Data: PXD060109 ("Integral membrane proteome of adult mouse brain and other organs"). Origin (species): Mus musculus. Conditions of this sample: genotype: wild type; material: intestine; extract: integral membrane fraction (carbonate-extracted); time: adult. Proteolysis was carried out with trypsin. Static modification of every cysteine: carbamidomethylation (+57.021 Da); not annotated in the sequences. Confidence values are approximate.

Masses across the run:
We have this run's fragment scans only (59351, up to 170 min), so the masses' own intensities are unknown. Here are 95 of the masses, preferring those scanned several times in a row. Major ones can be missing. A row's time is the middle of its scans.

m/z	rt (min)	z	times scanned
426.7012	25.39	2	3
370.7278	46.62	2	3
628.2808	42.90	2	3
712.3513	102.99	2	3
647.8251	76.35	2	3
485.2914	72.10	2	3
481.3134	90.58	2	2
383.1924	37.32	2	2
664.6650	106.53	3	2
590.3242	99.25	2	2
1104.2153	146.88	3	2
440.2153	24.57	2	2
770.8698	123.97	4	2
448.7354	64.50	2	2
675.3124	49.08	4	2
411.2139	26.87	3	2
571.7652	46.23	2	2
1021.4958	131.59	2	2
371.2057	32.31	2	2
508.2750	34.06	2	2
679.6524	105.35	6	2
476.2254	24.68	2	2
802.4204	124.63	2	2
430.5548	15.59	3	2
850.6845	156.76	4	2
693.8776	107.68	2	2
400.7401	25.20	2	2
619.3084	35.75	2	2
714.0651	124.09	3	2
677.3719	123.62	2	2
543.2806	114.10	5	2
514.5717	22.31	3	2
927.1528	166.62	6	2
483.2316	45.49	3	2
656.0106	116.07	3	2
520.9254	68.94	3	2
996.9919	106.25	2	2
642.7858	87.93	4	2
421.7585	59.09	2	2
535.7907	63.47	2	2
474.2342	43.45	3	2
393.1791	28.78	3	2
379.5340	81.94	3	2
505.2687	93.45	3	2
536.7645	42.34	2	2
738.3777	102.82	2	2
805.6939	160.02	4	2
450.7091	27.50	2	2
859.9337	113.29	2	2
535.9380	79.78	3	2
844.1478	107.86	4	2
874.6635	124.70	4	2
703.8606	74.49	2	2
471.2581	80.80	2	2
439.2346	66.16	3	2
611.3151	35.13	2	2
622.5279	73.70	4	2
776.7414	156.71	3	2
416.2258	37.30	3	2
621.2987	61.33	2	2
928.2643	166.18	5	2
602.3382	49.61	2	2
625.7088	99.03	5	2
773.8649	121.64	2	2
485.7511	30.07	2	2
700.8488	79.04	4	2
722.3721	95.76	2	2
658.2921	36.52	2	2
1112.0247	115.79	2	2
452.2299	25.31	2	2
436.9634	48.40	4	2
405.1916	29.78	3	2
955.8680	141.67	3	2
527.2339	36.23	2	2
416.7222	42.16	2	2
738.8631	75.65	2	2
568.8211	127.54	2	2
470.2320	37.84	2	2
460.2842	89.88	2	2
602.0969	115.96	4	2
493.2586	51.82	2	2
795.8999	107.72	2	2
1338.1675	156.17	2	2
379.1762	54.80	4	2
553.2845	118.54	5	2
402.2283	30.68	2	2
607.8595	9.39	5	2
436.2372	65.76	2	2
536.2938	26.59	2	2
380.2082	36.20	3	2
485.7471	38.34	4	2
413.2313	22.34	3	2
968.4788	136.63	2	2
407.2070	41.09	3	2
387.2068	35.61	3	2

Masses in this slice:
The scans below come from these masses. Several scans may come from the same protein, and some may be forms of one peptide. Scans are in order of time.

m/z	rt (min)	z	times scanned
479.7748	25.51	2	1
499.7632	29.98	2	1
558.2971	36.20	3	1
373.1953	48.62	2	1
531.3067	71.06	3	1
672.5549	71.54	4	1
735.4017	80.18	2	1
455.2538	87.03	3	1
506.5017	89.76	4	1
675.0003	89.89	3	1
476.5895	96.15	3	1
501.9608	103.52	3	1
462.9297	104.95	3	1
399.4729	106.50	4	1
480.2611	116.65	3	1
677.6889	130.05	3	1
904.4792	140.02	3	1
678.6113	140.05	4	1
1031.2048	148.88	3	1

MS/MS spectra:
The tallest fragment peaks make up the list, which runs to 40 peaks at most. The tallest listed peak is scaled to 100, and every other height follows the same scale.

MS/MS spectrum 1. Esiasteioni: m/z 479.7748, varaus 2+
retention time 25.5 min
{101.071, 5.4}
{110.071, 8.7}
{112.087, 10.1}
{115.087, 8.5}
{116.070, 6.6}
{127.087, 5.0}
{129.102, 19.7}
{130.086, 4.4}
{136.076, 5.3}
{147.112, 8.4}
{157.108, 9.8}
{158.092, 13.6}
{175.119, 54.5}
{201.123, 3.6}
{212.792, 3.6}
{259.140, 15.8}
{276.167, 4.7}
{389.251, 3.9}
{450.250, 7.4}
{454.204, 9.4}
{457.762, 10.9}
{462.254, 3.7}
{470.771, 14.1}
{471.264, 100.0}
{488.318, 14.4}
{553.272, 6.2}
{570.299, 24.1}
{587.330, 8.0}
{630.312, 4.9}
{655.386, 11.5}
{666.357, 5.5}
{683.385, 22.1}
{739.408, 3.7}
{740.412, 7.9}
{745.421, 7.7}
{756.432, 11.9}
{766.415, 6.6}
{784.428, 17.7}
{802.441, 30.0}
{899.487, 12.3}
Interpreted peaks: 175.119 [y1]; 276.167 [y2]; 389.251 [y3]; 488.318 [y4]; 745.421 [y6]; 802.441 [y7]; 570.299 [b5]; 683.385 [b6]; 784.428 [b7]; 157.108 [y1-H2O]; 158.092 [y1-NH3]; 259.140 [y2-NH3]; 454.204 [b4-NH3]; 553.272 [b5-NH3]; 666.357 [b6-NH3]; 766.415 [b7-H2O]; 655.386 [a6]; 756.432 [a7]; 470.771 [p-H2O^2]; 471.264 [p-NH3^2]; 101.071 [immonium Q]; 112.087 [immonium R-NH3]
Candidate peptides:
  RGQEVLTR (prob. 99%)
Protein: Acyl-CoA dehydrogenase family member 11 (Acad11, Q80XL6)

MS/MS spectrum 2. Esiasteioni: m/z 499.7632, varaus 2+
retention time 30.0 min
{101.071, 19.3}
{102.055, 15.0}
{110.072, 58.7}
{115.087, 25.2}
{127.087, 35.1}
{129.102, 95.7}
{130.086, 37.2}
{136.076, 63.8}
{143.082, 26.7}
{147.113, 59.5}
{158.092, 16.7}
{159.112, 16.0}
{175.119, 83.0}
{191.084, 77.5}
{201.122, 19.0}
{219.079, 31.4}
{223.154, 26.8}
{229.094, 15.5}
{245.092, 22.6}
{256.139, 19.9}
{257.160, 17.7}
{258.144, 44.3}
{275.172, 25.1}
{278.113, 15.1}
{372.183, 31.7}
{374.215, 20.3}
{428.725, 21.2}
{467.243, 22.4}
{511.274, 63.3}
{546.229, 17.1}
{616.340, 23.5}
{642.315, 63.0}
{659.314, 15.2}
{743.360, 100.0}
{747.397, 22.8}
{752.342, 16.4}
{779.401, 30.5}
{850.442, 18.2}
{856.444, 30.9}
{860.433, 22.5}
Interpreted peaks: 175.119 [y1]; 374.215 [y3]; 511.274 [y4]; 256.139 [y4^2]; 642.315 [y5]; 743.360 [y6]; 372.183 [y6^2]; 856.444 [y7]; 428.725 [y7^2]; 143.082 [b2]; 158.092 [y1-NH3]; 115.087 [a2]; 101.071 [immonium Q]; 110.072 [immonium H]
Candidate peptides:
  AALTMHQAR (prob. 99%)
Protein: RUS family member 1 (Rusf1, Q91W34)

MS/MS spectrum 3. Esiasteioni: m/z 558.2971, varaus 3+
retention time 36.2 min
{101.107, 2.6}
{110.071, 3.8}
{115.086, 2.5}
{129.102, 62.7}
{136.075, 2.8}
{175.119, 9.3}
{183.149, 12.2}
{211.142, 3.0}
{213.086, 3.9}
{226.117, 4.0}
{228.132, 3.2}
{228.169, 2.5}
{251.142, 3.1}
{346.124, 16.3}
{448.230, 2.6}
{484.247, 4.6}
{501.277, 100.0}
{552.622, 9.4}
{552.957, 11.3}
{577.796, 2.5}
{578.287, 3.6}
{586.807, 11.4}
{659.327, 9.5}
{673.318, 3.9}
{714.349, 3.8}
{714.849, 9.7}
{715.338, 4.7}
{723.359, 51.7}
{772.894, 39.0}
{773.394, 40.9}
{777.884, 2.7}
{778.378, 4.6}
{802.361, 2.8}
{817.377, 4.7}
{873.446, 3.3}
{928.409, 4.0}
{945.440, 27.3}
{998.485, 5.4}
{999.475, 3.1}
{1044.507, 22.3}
Interpreted peaks: 175.119 [y1]; 501.277 [y4]; 251.142 [y4^2]; 673.318 [y6]; 802.361 [y7]; 998.485 [y9]; 577.796 [y10^2]; 659.327 [y11^2]; 723.359 [y12^2]; 772.894 [y13^2]; 228.169 [b2]; 586.807 [b10^2]; 484.247 [y4-NH3]; 714.349 [y12-H2O^2]; 714.849 [y12-NH3^2]; 211.142 [b2-NH3]; 578.287 [b10-NH3^2]; 101.107 [a1]; 552.622 [p-NH3^3]; 213.086 [internal DP]; 226.117 [internal PQ]; 228.132 [internal VQ]; 448.230 [internal QYR]; 136.075 [immonium Y]; 552.957 [p-NH3^3 13C]; 773.394 [y13^2 13C]
Candidate peptides:
  KVQYRPVEGDPQTR (prob. 99%)
Protein: Single Ig IL-1-related receptor (Sigirr, Q9JLZ8)

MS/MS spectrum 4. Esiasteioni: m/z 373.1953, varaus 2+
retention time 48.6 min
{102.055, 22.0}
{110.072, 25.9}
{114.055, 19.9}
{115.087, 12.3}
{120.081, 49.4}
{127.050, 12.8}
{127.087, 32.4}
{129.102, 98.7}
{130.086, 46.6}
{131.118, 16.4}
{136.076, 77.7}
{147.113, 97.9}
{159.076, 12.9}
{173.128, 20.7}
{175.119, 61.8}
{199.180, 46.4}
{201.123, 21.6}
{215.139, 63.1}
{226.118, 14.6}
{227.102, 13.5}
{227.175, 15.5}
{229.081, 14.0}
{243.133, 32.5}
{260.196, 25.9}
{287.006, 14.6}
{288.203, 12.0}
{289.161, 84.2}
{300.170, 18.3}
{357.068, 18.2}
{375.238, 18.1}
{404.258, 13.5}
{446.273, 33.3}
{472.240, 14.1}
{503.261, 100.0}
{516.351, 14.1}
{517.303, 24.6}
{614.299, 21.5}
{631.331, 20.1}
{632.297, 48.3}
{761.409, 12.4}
Interpreted peaks: 175.119 [y1]; 288.203 [y2]; 375.238 [y3]; 446.273 [y4]; 517.303 [y5]; 114.055 [b1]; 229.081 [b2]
Candidate peptides:
  (+42.01)-ADAASLR (prob. 90%)
Protein: RUS family member 1 (Rusf1, Q91W34)

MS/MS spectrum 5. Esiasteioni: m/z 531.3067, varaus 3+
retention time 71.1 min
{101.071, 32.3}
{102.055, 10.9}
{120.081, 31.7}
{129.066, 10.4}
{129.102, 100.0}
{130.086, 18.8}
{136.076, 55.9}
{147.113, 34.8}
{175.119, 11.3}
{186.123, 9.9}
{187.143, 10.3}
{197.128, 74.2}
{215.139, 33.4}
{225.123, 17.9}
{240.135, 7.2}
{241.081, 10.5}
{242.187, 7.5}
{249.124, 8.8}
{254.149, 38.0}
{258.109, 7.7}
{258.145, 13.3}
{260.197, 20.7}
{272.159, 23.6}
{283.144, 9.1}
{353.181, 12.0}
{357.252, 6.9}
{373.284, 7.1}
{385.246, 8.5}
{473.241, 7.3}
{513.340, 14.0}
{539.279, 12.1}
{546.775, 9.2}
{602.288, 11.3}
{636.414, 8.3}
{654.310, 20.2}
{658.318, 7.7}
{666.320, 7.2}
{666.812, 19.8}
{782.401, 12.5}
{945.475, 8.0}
Interpreted peaks: 147.113 [y1]; 636.414 [y5]; 186.123 [b2]; 513.340 [b5]; 129.102 [y1-H2O]; 130.086 [y1-NH3]; 101.071 [immonium Q]; 102.055 [immonium E]; 120.081 [immonium F]
Candidate peptides:
  GKLTLEDQATFIKK (prob. 85%)
Protein: Dystroglycan 1 (Dag1, Q62165)

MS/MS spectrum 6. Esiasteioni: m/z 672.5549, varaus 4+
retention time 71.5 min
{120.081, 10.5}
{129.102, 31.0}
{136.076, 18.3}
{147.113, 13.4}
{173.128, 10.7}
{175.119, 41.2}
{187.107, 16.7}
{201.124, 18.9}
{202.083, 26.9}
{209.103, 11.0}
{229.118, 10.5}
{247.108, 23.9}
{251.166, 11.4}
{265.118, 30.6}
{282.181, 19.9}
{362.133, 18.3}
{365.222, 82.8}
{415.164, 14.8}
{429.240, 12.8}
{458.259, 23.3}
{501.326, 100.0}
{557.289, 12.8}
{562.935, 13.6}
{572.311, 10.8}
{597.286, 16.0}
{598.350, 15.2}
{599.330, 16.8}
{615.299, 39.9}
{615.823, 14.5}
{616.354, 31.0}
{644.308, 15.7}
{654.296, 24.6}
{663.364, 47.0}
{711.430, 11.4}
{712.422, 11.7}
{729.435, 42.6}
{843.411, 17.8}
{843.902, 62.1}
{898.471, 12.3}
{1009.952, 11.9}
Interpreted peaks: none
Candidate peptides: unidentified

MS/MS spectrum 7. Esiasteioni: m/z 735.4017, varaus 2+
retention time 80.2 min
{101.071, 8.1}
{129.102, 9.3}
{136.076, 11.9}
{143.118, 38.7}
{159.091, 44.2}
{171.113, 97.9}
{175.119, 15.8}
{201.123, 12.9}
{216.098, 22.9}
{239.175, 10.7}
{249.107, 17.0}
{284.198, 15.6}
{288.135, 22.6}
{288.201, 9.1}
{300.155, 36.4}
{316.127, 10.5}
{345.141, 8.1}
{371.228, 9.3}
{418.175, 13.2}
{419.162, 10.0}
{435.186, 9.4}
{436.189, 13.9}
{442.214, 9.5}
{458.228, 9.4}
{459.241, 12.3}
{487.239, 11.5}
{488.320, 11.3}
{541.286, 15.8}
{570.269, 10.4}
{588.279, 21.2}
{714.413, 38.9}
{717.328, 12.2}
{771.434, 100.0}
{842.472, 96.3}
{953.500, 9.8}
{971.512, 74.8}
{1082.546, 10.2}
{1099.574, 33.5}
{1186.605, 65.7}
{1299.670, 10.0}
Interpreted peaks: 175.119 [y1]; 288.201 [y2]; 488.320 [y4]; 714.413 [y6]; 771.434 [y7]; 842.472 [y8]; 971.512 [y9]; 1099.574 [y10]; 1186.605 [y11]; 171.113 [b2]; 284.198 [b3]; 371.228 [b4]; 953.500 [y9-H2O]; 1082.546 [y10-NH3]; 541.286 [y10-H2O^2]; 143.118 [a2]; 201.123 [internal LS]; 216.098 [internal SQ]; 345.141 [internal SQE]; 101.071 [immonium Q]
Candidate peptides:
  VALSQEAGPETVLR (prob. 99%)
Protein: RUS family member 1 (Rusf1, Q91W34)

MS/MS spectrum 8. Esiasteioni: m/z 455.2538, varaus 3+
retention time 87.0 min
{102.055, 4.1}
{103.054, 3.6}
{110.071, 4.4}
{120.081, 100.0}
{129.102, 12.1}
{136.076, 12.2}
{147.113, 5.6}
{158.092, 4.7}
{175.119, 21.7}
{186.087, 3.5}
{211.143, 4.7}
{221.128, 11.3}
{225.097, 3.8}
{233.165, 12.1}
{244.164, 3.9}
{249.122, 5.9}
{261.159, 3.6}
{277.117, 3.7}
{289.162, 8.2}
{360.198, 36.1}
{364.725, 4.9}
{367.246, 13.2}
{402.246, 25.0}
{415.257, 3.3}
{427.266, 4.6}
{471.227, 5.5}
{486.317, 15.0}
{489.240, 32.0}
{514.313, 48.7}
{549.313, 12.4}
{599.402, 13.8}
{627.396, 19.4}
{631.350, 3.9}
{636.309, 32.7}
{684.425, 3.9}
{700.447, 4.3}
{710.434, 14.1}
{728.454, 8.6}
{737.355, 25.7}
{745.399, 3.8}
Interpreted peaks: 175.119 [y1]; 360.198 [y3]; 489.240 [y4]; 636.309 [y5]; 737.355 [y6]; 367.246 [b3]; 514.313 [b4]; 627.396 [b5]; 364.725 [b6^2]; 158.092 [y1-NH3]; 471.227 [y4-H2O]; 710.434 [b6-H2O]; 486.317 [a4]; 599.402 [a5]; 186.087 [internal GQ]; 211.143 [internal PI]; 221.128 [internal TF-CO]; 233.165 [internal IF-CO]; 249.122 [internal TF]; 261.159 [internal IF]; 277.117 [internal FE]; 102.055 [immonium E]; 120.081 [immonium F]
Candidate peptides:
  RPIFITFEGQR (prob. 99%)
Protein: Single Ig IL-1-related receptor (Sigirr, Q9JLZ8)

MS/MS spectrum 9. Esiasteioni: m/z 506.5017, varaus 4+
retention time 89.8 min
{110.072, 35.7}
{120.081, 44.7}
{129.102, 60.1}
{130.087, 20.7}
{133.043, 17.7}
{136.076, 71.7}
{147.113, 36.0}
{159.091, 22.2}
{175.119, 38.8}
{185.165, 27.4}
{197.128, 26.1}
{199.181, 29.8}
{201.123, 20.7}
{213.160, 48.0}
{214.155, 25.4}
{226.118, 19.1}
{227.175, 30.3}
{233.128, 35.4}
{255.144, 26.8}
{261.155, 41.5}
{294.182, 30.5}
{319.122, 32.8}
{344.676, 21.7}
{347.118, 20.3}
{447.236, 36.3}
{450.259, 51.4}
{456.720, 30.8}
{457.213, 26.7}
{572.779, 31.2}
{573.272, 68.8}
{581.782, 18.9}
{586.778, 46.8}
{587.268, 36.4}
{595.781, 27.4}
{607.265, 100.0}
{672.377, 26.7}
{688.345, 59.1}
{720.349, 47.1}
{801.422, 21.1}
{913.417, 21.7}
Interpreted peaks: 147.113 [y1]; 261.155 [y2]; 447.236 [y3]; 607.265 [y4]; 720.349 [y5]; 595.781 [b10^2]; 129.102 [y1-H2O]; 130.087 [y1-NH3]; 913.417 [b8-NH3]; 456.720 [b8-H2O^2]; 457.213 [b8-NH3^2]; 586.778 [b10-H2O^2]; 587.268 [b10-NH3^2]; 214.155 [a2]; 185.165 [internal LV-CO]; 199.181 [internal LL-CO]; 213.160 [internal LV]; 227.175 [internal LL]; 319.122 [internal CW-CO]; 347.118 [internal CW]; 110.072 [immonium H]; 133.043 [immonium C(cam)]; 136.076 [immonium Y]; 159.091 [immonium W]
Candidate peptides:
  QLVEGHHEPYLLCWNK (prob. 90%)
Protein: RUS family member 1 (Rusf1, Q91W34)

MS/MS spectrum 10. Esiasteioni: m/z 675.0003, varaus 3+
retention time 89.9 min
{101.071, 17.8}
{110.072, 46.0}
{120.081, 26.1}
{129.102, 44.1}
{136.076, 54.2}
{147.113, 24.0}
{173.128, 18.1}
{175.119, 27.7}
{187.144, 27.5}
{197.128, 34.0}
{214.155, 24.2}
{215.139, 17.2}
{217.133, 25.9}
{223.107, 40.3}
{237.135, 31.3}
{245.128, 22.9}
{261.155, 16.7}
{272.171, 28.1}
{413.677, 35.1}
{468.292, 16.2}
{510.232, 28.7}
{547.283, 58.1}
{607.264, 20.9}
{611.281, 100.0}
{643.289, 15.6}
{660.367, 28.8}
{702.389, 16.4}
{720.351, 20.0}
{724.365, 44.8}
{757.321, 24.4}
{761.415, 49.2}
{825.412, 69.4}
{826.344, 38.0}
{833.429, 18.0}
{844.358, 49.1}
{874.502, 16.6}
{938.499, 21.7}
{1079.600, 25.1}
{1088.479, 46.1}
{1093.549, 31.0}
The same neutral mass as scan 9, at another charge and at about the same time. Recurring here: scan 9's y1, y2, y4 and y5.
Interpreted peaks: 147.113 [y1]; 261.155 [y2]; 607.264 [y4]; 720.351 [y5]; 833.429 [y6]; 1093.549 [y8]; 547.283 [y8^2]; 129.102 [y1-H2O]; 101.071 [a1]; 214.155 [a2]; 110.072 [immonium H]; 136.076 [immonium Y]
Candidate peptides:
  QLVEGHHEPYLLCWNK (prob. 90%)
Protein: RUS family member 1 (Rusf1, Q91W34)

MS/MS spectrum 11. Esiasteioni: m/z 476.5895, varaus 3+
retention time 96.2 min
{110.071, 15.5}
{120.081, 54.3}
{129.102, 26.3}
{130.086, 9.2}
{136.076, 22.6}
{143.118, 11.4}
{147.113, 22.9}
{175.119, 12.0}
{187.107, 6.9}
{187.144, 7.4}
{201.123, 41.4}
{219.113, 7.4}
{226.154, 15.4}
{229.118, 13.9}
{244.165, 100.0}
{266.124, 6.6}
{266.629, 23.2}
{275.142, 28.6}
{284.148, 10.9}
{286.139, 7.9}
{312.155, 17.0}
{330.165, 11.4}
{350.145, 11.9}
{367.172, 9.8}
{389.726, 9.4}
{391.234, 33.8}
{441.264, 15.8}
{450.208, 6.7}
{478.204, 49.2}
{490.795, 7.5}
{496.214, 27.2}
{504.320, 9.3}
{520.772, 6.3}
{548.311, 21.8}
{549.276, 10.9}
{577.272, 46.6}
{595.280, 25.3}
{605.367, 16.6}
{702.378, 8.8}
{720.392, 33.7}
Interpreted peaks: 147.113 [y1]; 244.165 [y2]; 391.234 [y3]; 504.320 [y4]; 605.367 [y5]; 720.392 [y6]; 496.214 [b4]; 595.280 [b5]; 129.102 [y1-H2O]; 130.086 [y1-NH3]; 226.154 [y2-H2O]; 702.378 [y6-H2O]; 350.145 [b3-H2O]; 478.204 [b4-H2O]; 577.272 [b5-H2O]; 201.123 [internal LD-CO]; 229.118 [internal LD]; 266.124 [internal HQ]; 312.155 [internal LDT-H2O]; 330.165 [internal LDT]; 367.172 [internal THQ]; 110.071 [immonium H]; 120.081 [immonium F]
Candidate peptides:
  ETHQVLDTLFPK (prob. 99%)
Protein: RUS family member 1 (Rusf1, Q91W34)

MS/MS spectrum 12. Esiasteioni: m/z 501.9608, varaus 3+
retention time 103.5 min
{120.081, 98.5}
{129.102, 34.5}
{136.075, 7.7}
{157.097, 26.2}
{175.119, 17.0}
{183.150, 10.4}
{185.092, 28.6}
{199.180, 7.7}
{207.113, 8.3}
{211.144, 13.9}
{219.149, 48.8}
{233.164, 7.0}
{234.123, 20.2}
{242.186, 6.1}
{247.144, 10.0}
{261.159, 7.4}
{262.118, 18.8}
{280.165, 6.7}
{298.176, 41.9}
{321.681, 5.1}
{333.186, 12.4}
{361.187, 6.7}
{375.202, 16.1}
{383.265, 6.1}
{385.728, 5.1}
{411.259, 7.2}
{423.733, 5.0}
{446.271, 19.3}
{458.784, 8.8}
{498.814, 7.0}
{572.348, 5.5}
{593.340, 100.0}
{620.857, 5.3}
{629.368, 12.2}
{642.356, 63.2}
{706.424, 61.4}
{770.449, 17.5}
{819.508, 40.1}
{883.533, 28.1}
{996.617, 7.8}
Interpreted peaks: 175.119 [y1]; 642.356 [y5]; 321.681 [y5^2]; 770.449 [y6]; 385.728 [y6^2]; 883.533 [y7]; 996.617 [y8]; 498.814 [y8^2]; 572.348 [y9^2]; 629.368 [y10^2]; 247.144 [b2]; 361.187 [b3]; 620.857 [y10-NH3^2]; 219.149 [a2]; 233.164 [internal FI-CO]; 234.123 [internal NF-CO]; 242.186 [internal LK]; 261.159 [internal FI]; 262.118 [internal NF]; 375.202 [internal NFI]; 120.081 [immonium F]
Candidate peptides:
  FVNFILKPQLER (prob. 99%)
Protein: Single Ig IL-1-related receptor (Sigirr, Q9JLZ8)
Probably mixed in: SPLIFLASR, 2+, precursor 502.30. Ions: 185.092 [b2]; 298.176 [b3]; 333.186 [y3]; 411.259 [b4]; 446.271 [y4]; 593.340 [y5]; 706.424 [y6]; 819.508 [y7]

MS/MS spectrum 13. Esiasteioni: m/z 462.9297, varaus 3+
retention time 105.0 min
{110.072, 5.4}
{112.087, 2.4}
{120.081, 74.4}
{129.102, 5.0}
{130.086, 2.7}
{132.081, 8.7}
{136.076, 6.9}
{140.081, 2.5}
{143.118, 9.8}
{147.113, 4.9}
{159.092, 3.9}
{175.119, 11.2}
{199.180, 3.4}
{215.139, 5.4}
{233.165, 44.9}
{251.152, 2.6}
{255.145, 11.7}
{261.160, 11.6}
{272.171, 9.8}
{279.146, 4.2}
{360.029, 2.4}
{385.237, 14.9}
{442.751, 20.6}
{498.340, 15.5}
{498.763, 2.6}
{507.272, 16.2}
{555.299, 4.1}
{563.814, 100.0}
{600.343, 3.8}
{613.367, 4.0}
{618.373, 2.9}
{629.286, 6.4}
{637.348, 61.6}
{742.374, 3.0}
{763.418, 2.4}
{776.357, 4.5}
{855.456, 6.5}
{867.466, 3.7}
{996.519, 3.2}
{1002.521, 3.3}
Interpreted peaks: 175.119 [y1]; 272.171 [y2]; 498.340 [y4]; 613.367 [y5]; 385.237 [y6^2]; 442.751 [y7^2]; 507.272 [y8^2]; 563.814 [y9^2]; 637.348 [y10^2]; 261.160 [b2]; 1002.521 [b8]; 255.145 [y2-NH3]; 867.466 [y7-NH3]; 996.519 [y8-NH3]; 498.763 [y8-NH3^2]; 555.299 [y9-NH3^2]; 233.165 [a2]; 112.087 [immonium R-NH3]; 120.081 [immonium F]
Candidate peptides:
  LFLEDRDLLPR (prob. 99%)
Protein: Single Ig IL-1-related receptor (Sigirr, Q9JLZ8)

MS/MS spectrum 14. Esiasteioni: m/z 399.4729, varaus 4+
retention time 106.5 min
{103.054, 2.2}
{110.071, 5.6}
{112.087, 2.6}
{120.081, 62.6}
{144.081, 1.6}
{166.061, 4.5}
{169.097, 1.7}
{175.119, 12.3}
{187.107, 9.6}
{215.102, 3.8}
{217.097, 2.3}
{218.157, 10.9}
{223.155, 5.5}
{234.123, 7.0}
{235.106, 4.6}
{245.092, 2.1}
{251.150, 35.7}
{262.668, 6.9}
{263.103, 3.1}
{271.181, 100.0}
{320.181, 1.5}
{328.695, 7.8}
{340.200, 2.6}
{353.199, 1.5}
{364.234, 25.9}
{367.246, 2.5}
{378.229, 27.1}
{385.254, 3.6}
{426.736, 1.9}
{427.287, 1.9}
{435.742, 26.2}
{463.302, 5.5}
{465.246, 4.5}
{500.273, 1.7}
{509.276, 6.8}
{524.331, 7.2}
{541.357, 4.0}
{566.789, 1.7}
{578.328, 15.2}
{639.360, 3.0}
Interpreted peaks: 175.119 [y1]; 541.357 [y4]; 271.181 [y4^2]; 328.695 [y5^2]; 378.229 [y6^2]; 435.742 [y7^2]; 509.276 [y8^2]; 566.789 [y9^2]; 251.150 [b2]; 364.234 [b3]; 463.302 [b4]; 578.328 [b5]; 524.331 [y4-NH3]; 262.668 [y4-NH3^2]; 639.360 [y5-NH3]; 320.181 [y5-NH3^2]; 426.736 [y7-H2O^2]; 500.273 [y8-H2O^2]; 223.155 [a2]; 187.107 [internal VD-CO]; 215.102 [internal VD]; 235.106 [internal DF-CO]; 263.103 [internal DF]; 367.246 [internal PLR]; 465.246 [internal HIVD]; 110.071 [immonium H]; 112.087 [immonium R-NH3]; 120.081 [immonium F]
Candidate peptides:
  LHIVDFDVDPLRR (prob. 99%)
Protein: Sodium-coupled monocarboxylate transporter 2 (Slc5a12, Q49B93)

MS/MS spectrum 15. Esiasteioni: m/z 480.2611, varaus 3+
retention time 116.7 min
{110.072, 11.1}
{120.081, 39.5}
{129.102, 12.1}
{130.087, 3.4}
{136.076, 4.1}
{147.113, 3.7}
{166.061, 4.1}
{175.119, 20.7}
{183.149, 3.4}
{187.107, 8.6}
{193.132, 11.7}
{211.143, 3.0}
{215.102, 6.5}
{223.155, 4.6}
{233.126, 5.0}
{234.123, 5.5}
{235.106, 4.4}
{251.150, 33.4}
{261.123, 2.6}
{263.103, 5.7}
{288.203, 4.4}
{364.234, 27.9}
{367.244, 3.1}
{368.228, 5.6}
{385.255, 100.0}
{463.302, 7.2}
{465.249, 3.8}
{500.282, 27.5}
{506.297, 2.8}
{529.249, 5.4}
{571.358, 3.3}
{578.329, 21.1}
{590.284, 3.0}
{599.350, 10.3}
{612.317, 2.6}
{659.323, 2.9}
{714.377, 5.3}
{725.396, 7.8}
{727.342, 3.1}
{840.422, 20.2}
Relative to scan 14, the neutral mass is about 156.10 Da lighter. The peaks in common include scan 14's b2, b3, b4, b5 and y1. Moved by the same mass, divided by the ion's charge: that scan's y4 to 385.255 (y3 here), y4^2 to 193.132 (y3^2 here).
Interpreted peaks: 175.119 [y1]; 288.203 [y2]; 385.255 [y3]; 193.132 [y3^2]; 500.282 [y4]; 599.350 [y5]; 714.377 [y6]; 251.150 [b2]; 364.234 [b3]; 463.302 [b4]; 578.329 [b5]; 725.396 [b6]; 840.422 [b7]; 367.244 [y3-H2O]; 368.228 [y3-NH3]; 223.155 [a2]; 183.149 [internal PL-CO]; 187.107 [internal VD-CO]; 211.143 [internal PL]; 215.102 [internal VD]; 235.106 [internal DF-CO]; 263.103 [internal DF]; 110.072 [immonium H]; 120.081 [immonium F]
Candidate peptides:
  LHIVDFDVDPLR (prob. 99%)
Protein: Sodium-coupled monocarboxylate transporter 2 (Slc5a12, Q49B93)

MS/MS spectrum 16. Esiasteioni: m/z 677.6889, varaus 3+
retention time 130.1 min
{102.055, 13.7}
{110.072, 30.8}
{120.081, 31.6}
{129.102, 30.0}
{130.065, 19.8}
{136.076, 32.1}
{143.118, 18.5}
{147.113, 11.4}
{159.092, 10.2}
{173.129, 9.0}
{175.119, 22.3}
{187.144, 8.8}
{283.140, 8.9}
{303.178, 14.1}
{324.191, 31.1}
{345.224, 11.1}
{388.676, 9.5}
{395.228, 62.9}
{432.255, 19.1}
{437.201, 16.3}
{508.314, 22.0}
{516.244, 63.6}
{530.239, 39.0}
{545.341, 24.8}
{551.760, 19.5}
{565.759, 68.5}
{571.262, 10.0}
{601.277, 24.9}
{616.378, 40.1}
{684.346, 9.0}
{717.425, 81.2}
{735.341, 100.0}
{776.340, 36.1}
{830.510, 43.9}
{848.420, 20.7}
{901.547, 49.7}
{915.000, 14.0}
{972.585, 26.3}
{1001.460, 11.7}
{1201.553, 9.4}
Interpreted peaks: 175.119 [y1]; 345.224 [y3]; 432.255 [y4]; 545.341 [y5]; 616.378 [y6]; 717.425 [y7]; 830.510 [y8]; 901.547 [y9]; 972.585 [y10]; 283.140 [b3]; 776.340 [b10]; 388.676 [b10^2]; 437.201 [b11^2]; 530.239 [b12^2]; 565.759 [b13^2]; 1201.553 [b14]; 601.277 [b14^2]; 110.072 [immonium H]; 159.092 [immonium W]
Candidate peptides:
  PGQHAGGGGGPWAALTALSGLR (prob. 99%)
Protein: RUS family member 1 (Rusf1, Q91W34)

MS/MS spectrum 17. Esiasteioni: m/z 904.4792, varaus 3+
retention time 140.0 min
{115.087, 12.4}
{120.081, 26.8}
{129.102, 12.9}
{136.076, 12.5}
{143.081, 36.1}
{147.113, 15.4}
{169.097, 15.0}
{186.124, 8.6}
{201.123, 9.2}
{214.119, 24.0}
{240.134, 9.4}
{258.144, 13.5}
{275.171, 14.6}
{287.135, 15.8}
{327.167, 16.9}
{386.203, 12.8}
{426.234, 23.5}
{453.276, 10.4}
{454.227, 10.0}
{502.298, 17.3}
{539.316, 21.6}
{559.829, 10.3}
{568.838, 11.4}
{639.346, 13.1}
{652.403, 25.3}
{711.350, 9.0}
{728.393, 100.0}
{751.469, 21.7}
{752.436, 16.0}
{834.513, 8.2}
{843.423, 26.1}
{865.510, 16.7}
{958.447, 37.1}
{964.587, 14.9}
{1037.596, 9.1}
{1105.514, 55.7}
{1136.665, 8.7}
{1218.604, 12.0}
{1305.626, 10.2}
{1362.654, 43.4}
Interpreted peaks: 147.113 [y1]; 275.171 [y2]; 502.298 [y4]; 728.393 [y6]; 843.423 [y7]; 958.447 [y8]; 1105.514 [y9]; 1218.604 [y10]; 1305.626 [y11]; 1362.654 [y12]; 143.081 [b2]; 214.119 [b3]; 639.346 [b8]; 752.436 [b9]; 865.510 [b10]; 964.587 [b11]; 1136.665 [b13]; 129.102 [y1-H2O]; 258.144 [y2-NH3]; 115.087 [a2]; 186.124 [a3]; 169.097 [internal AP]; 201.123 [internal VT]; 240.134 [internal AAP]; 287.135 [internal TAN]; 327.167 [internal APGT]; 386.203 [internal VTAN]; 426.234 [internal PGTAV]; 454.227 [internal PENL]; 539.316 [internal PGTAVL]; 120.081 [immonium F]
Candidate peptides:
  AAAPGTAVLLVTANVGSLFDDPENLQK (prob. 99%)
Protein: Inositol polyphosphate-5-phosphatase A (Inpp5a, Q7TNC9)

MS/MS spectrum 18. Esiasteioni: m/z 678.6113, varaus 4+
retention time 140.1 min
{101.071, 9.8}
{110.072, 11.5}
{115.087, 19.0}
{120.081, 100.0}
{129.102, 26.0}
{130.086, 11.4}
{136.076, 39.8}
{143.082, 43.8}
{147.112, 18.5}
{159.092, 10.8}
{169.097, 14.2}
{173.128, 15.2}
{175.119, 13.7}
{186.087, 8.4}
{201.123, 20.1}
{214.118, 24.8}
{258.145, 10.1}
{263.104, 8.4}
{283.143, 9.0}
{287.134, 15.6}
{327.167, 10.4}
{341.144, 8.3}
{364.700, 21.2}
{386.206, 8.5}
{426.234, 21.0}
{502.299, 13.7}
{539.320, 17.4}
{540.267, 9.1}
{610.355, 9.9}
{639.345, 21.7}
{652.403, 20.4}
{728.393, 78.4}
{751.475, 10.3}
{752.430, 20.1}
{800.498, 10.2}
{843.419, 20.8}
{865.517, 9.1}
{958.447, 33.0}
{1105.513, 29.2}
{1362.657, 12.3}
Same neutral mass as scan 17, in a different charge state and at about the same time. Shared peaks include that scan's b10, y1, y4, y6, y7, y8, y9 and y12.
Interpreted peaks: 147.112 [y1]; 502.299 [y4]; 728.393 [y6]; 364.700 [y6^2]; 843.419 [y7]; 958.447 [y8]; 1105.513 [y9]; 1362.657 [y12]; 143.082 [b2]; 214.118 [b3]; 639.345 [b8]; 752.430 [b9]; 865.517 [b10]; 129.102 [y1-H2O]; 130.086 [y1-NH3]; 258.145 [y2-NH3]; 115.087 [a2]; 169.097 [internal AP]; 173.128 [internal VT-CO]; 186.087 [internal AN]; 201.123 [internal VT]; 263.104 [internal FD]; 287.134 [internal TAN]; 327.167 [internal APGT]; 341.144 [internal PEN]; 386.206 [internal VTAN]; 426.234 [internal PGTAV]; 539.320 [internal PGTAVL]; 101.071 [immonium Q]; 120.081 [immonium F]
Candidate peptides:
  AAAPGTAVLLVTANVGSLFDDPENLQK (prob. 99%)
Protein: Inositol polyphosphate-5-phosphatase A (Inpp5a, Q7TNC9)

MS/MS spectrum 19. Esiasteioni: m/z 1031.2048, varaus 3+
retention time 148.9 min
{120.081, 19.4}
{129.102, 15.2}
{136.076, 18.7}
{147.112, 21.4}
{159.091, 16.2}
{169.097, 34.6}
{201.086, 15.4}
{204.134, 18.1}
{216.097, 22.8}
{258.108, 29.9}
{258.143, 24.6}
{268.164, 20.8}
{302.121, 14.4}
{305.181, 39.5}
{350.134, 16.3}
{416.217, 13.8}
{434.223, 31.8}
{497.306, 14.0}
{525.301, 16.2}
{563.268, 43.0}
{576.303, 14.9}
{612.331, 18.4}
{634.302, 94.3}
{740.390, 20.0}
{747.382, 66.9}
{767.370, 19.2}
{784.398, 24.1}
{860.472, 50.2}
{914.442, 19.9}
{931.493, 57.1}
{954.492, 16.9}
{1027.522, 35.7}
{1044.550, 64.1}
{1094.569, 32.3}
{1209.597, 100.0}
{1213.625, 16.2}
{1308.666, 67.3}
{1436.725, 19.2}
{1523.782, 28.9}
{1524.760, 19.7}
Interpreted peaks: 147.112 [y1]; 204.134 [y2]; 305.181 [y3]; 434.223 [y4]; 563.268 [y5]; 634.302 [y6]; 747.382 [y7]; 860.472 [y8]; 1094.569 [y10]; 1209.597 [y11]; 1308.666 [y12]; 1436.725 [y13]; 201.086 [b2]; 258.108 [b3]; 784.398 [b7]; 1044.550 [b9]; 129.102 [y1-H2O]; 416.217 [y4-H2O]; 767.370 [b7-NH3]; 914.442 [b8-NH3]; 1027.522 [b9-NH3]; 169.097 [internal PA]; 216.097 [internal SQ]; 258.143 [internal AVS]; 268.164 [internal PAV]; 350.134 [internal DYA]; 525.301 [internal PAVSGL]; 120.081 [immonium F]; 136.076 [immonium Y]; 159.091 [immonium W]
Candidate peptides:
  AEGLWNLFLPAVSGLSQVDYALIAEETGK (prob. 99%)
Protein: Acyl-CoA dehydrogenase family member 11 (Acad11, Q80XL6)

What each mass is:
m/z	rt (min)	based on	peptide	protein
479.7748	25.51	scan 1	RGQEVLTR	Acad11
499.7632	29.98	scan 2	AALTMHQAR	Rusf1
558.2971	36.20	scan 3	KVQYRPVEGDPQTR	Sigirr
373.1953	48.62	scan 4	(+42.01)-ADAASLR	Rusf1
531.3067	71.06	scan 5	GKLTLEDQATFIKK	Dag1
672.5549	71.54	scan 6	no label	-
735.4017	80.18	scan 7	VALSQEAGPETVLR	Rusf1
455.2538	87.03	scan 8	RPIFITFEGQR	Sigirr
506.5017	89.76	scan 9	QLVEGHHEPYLLCWNK	Rusf1
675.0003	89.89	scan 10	QLVEGHHEPYLLCWNK	Rusf1
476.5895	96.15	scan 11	ETHQVLDTLFPK	Rusf1
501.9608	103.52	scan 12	FVNFILKPQLER	Sigirr
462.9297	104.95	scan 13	LFLEDRDLLPR	Sigirr
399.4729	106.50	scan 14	LHIVDFDVDPLRR	Slc5a12
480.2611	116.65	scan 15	LHIVDFDVDPLR	Slc5a12
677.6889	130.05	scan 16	PGQHAGGGGGPWAALTALSGLR	Rusf1
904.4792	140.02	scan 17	AAAPGTAVLLVTANVGSLFDDPENLQK	Inpp5a
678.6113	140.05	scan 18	AAAPGTAVLLVTANVGSLFDDPENLQK	Inpp5a
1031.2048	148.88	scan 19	AEGLWNLFLPAVSGLSQVDYALIAEETGK	Acad11

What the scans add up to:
- Scans 1 and 19: 2 peptides of Acyl-CoA dehydrogenase family member 11 (Acad11, Q80XL6). These scans cover residues 377-384 and 429-457 of its 779 residues.
- Scans 2, 4, 7, 9, 10, 11 and 16: 6 peptides of RUS family member 1 (Rusf1, Q91W34). These scans cover residues 2-8, 51-72, 210-218, 343-358, 365-378 and 420-431 of its 466 residues.
- Scans 3, 8, 12 and 13: 4 peptides of Single Ig IL-1-related receptor (Sigirr, Q9JLZ8). These scans cover residues 179-190, 196-206, 254-264 and 309-322 of its 409 residues.
- Scans 14 and 15: 2 peptides of Sodium-coupled monocarboxylate transporter 2 (Slc5a12, Q49B93). These scans cover residues 223-235 of its 619 residues.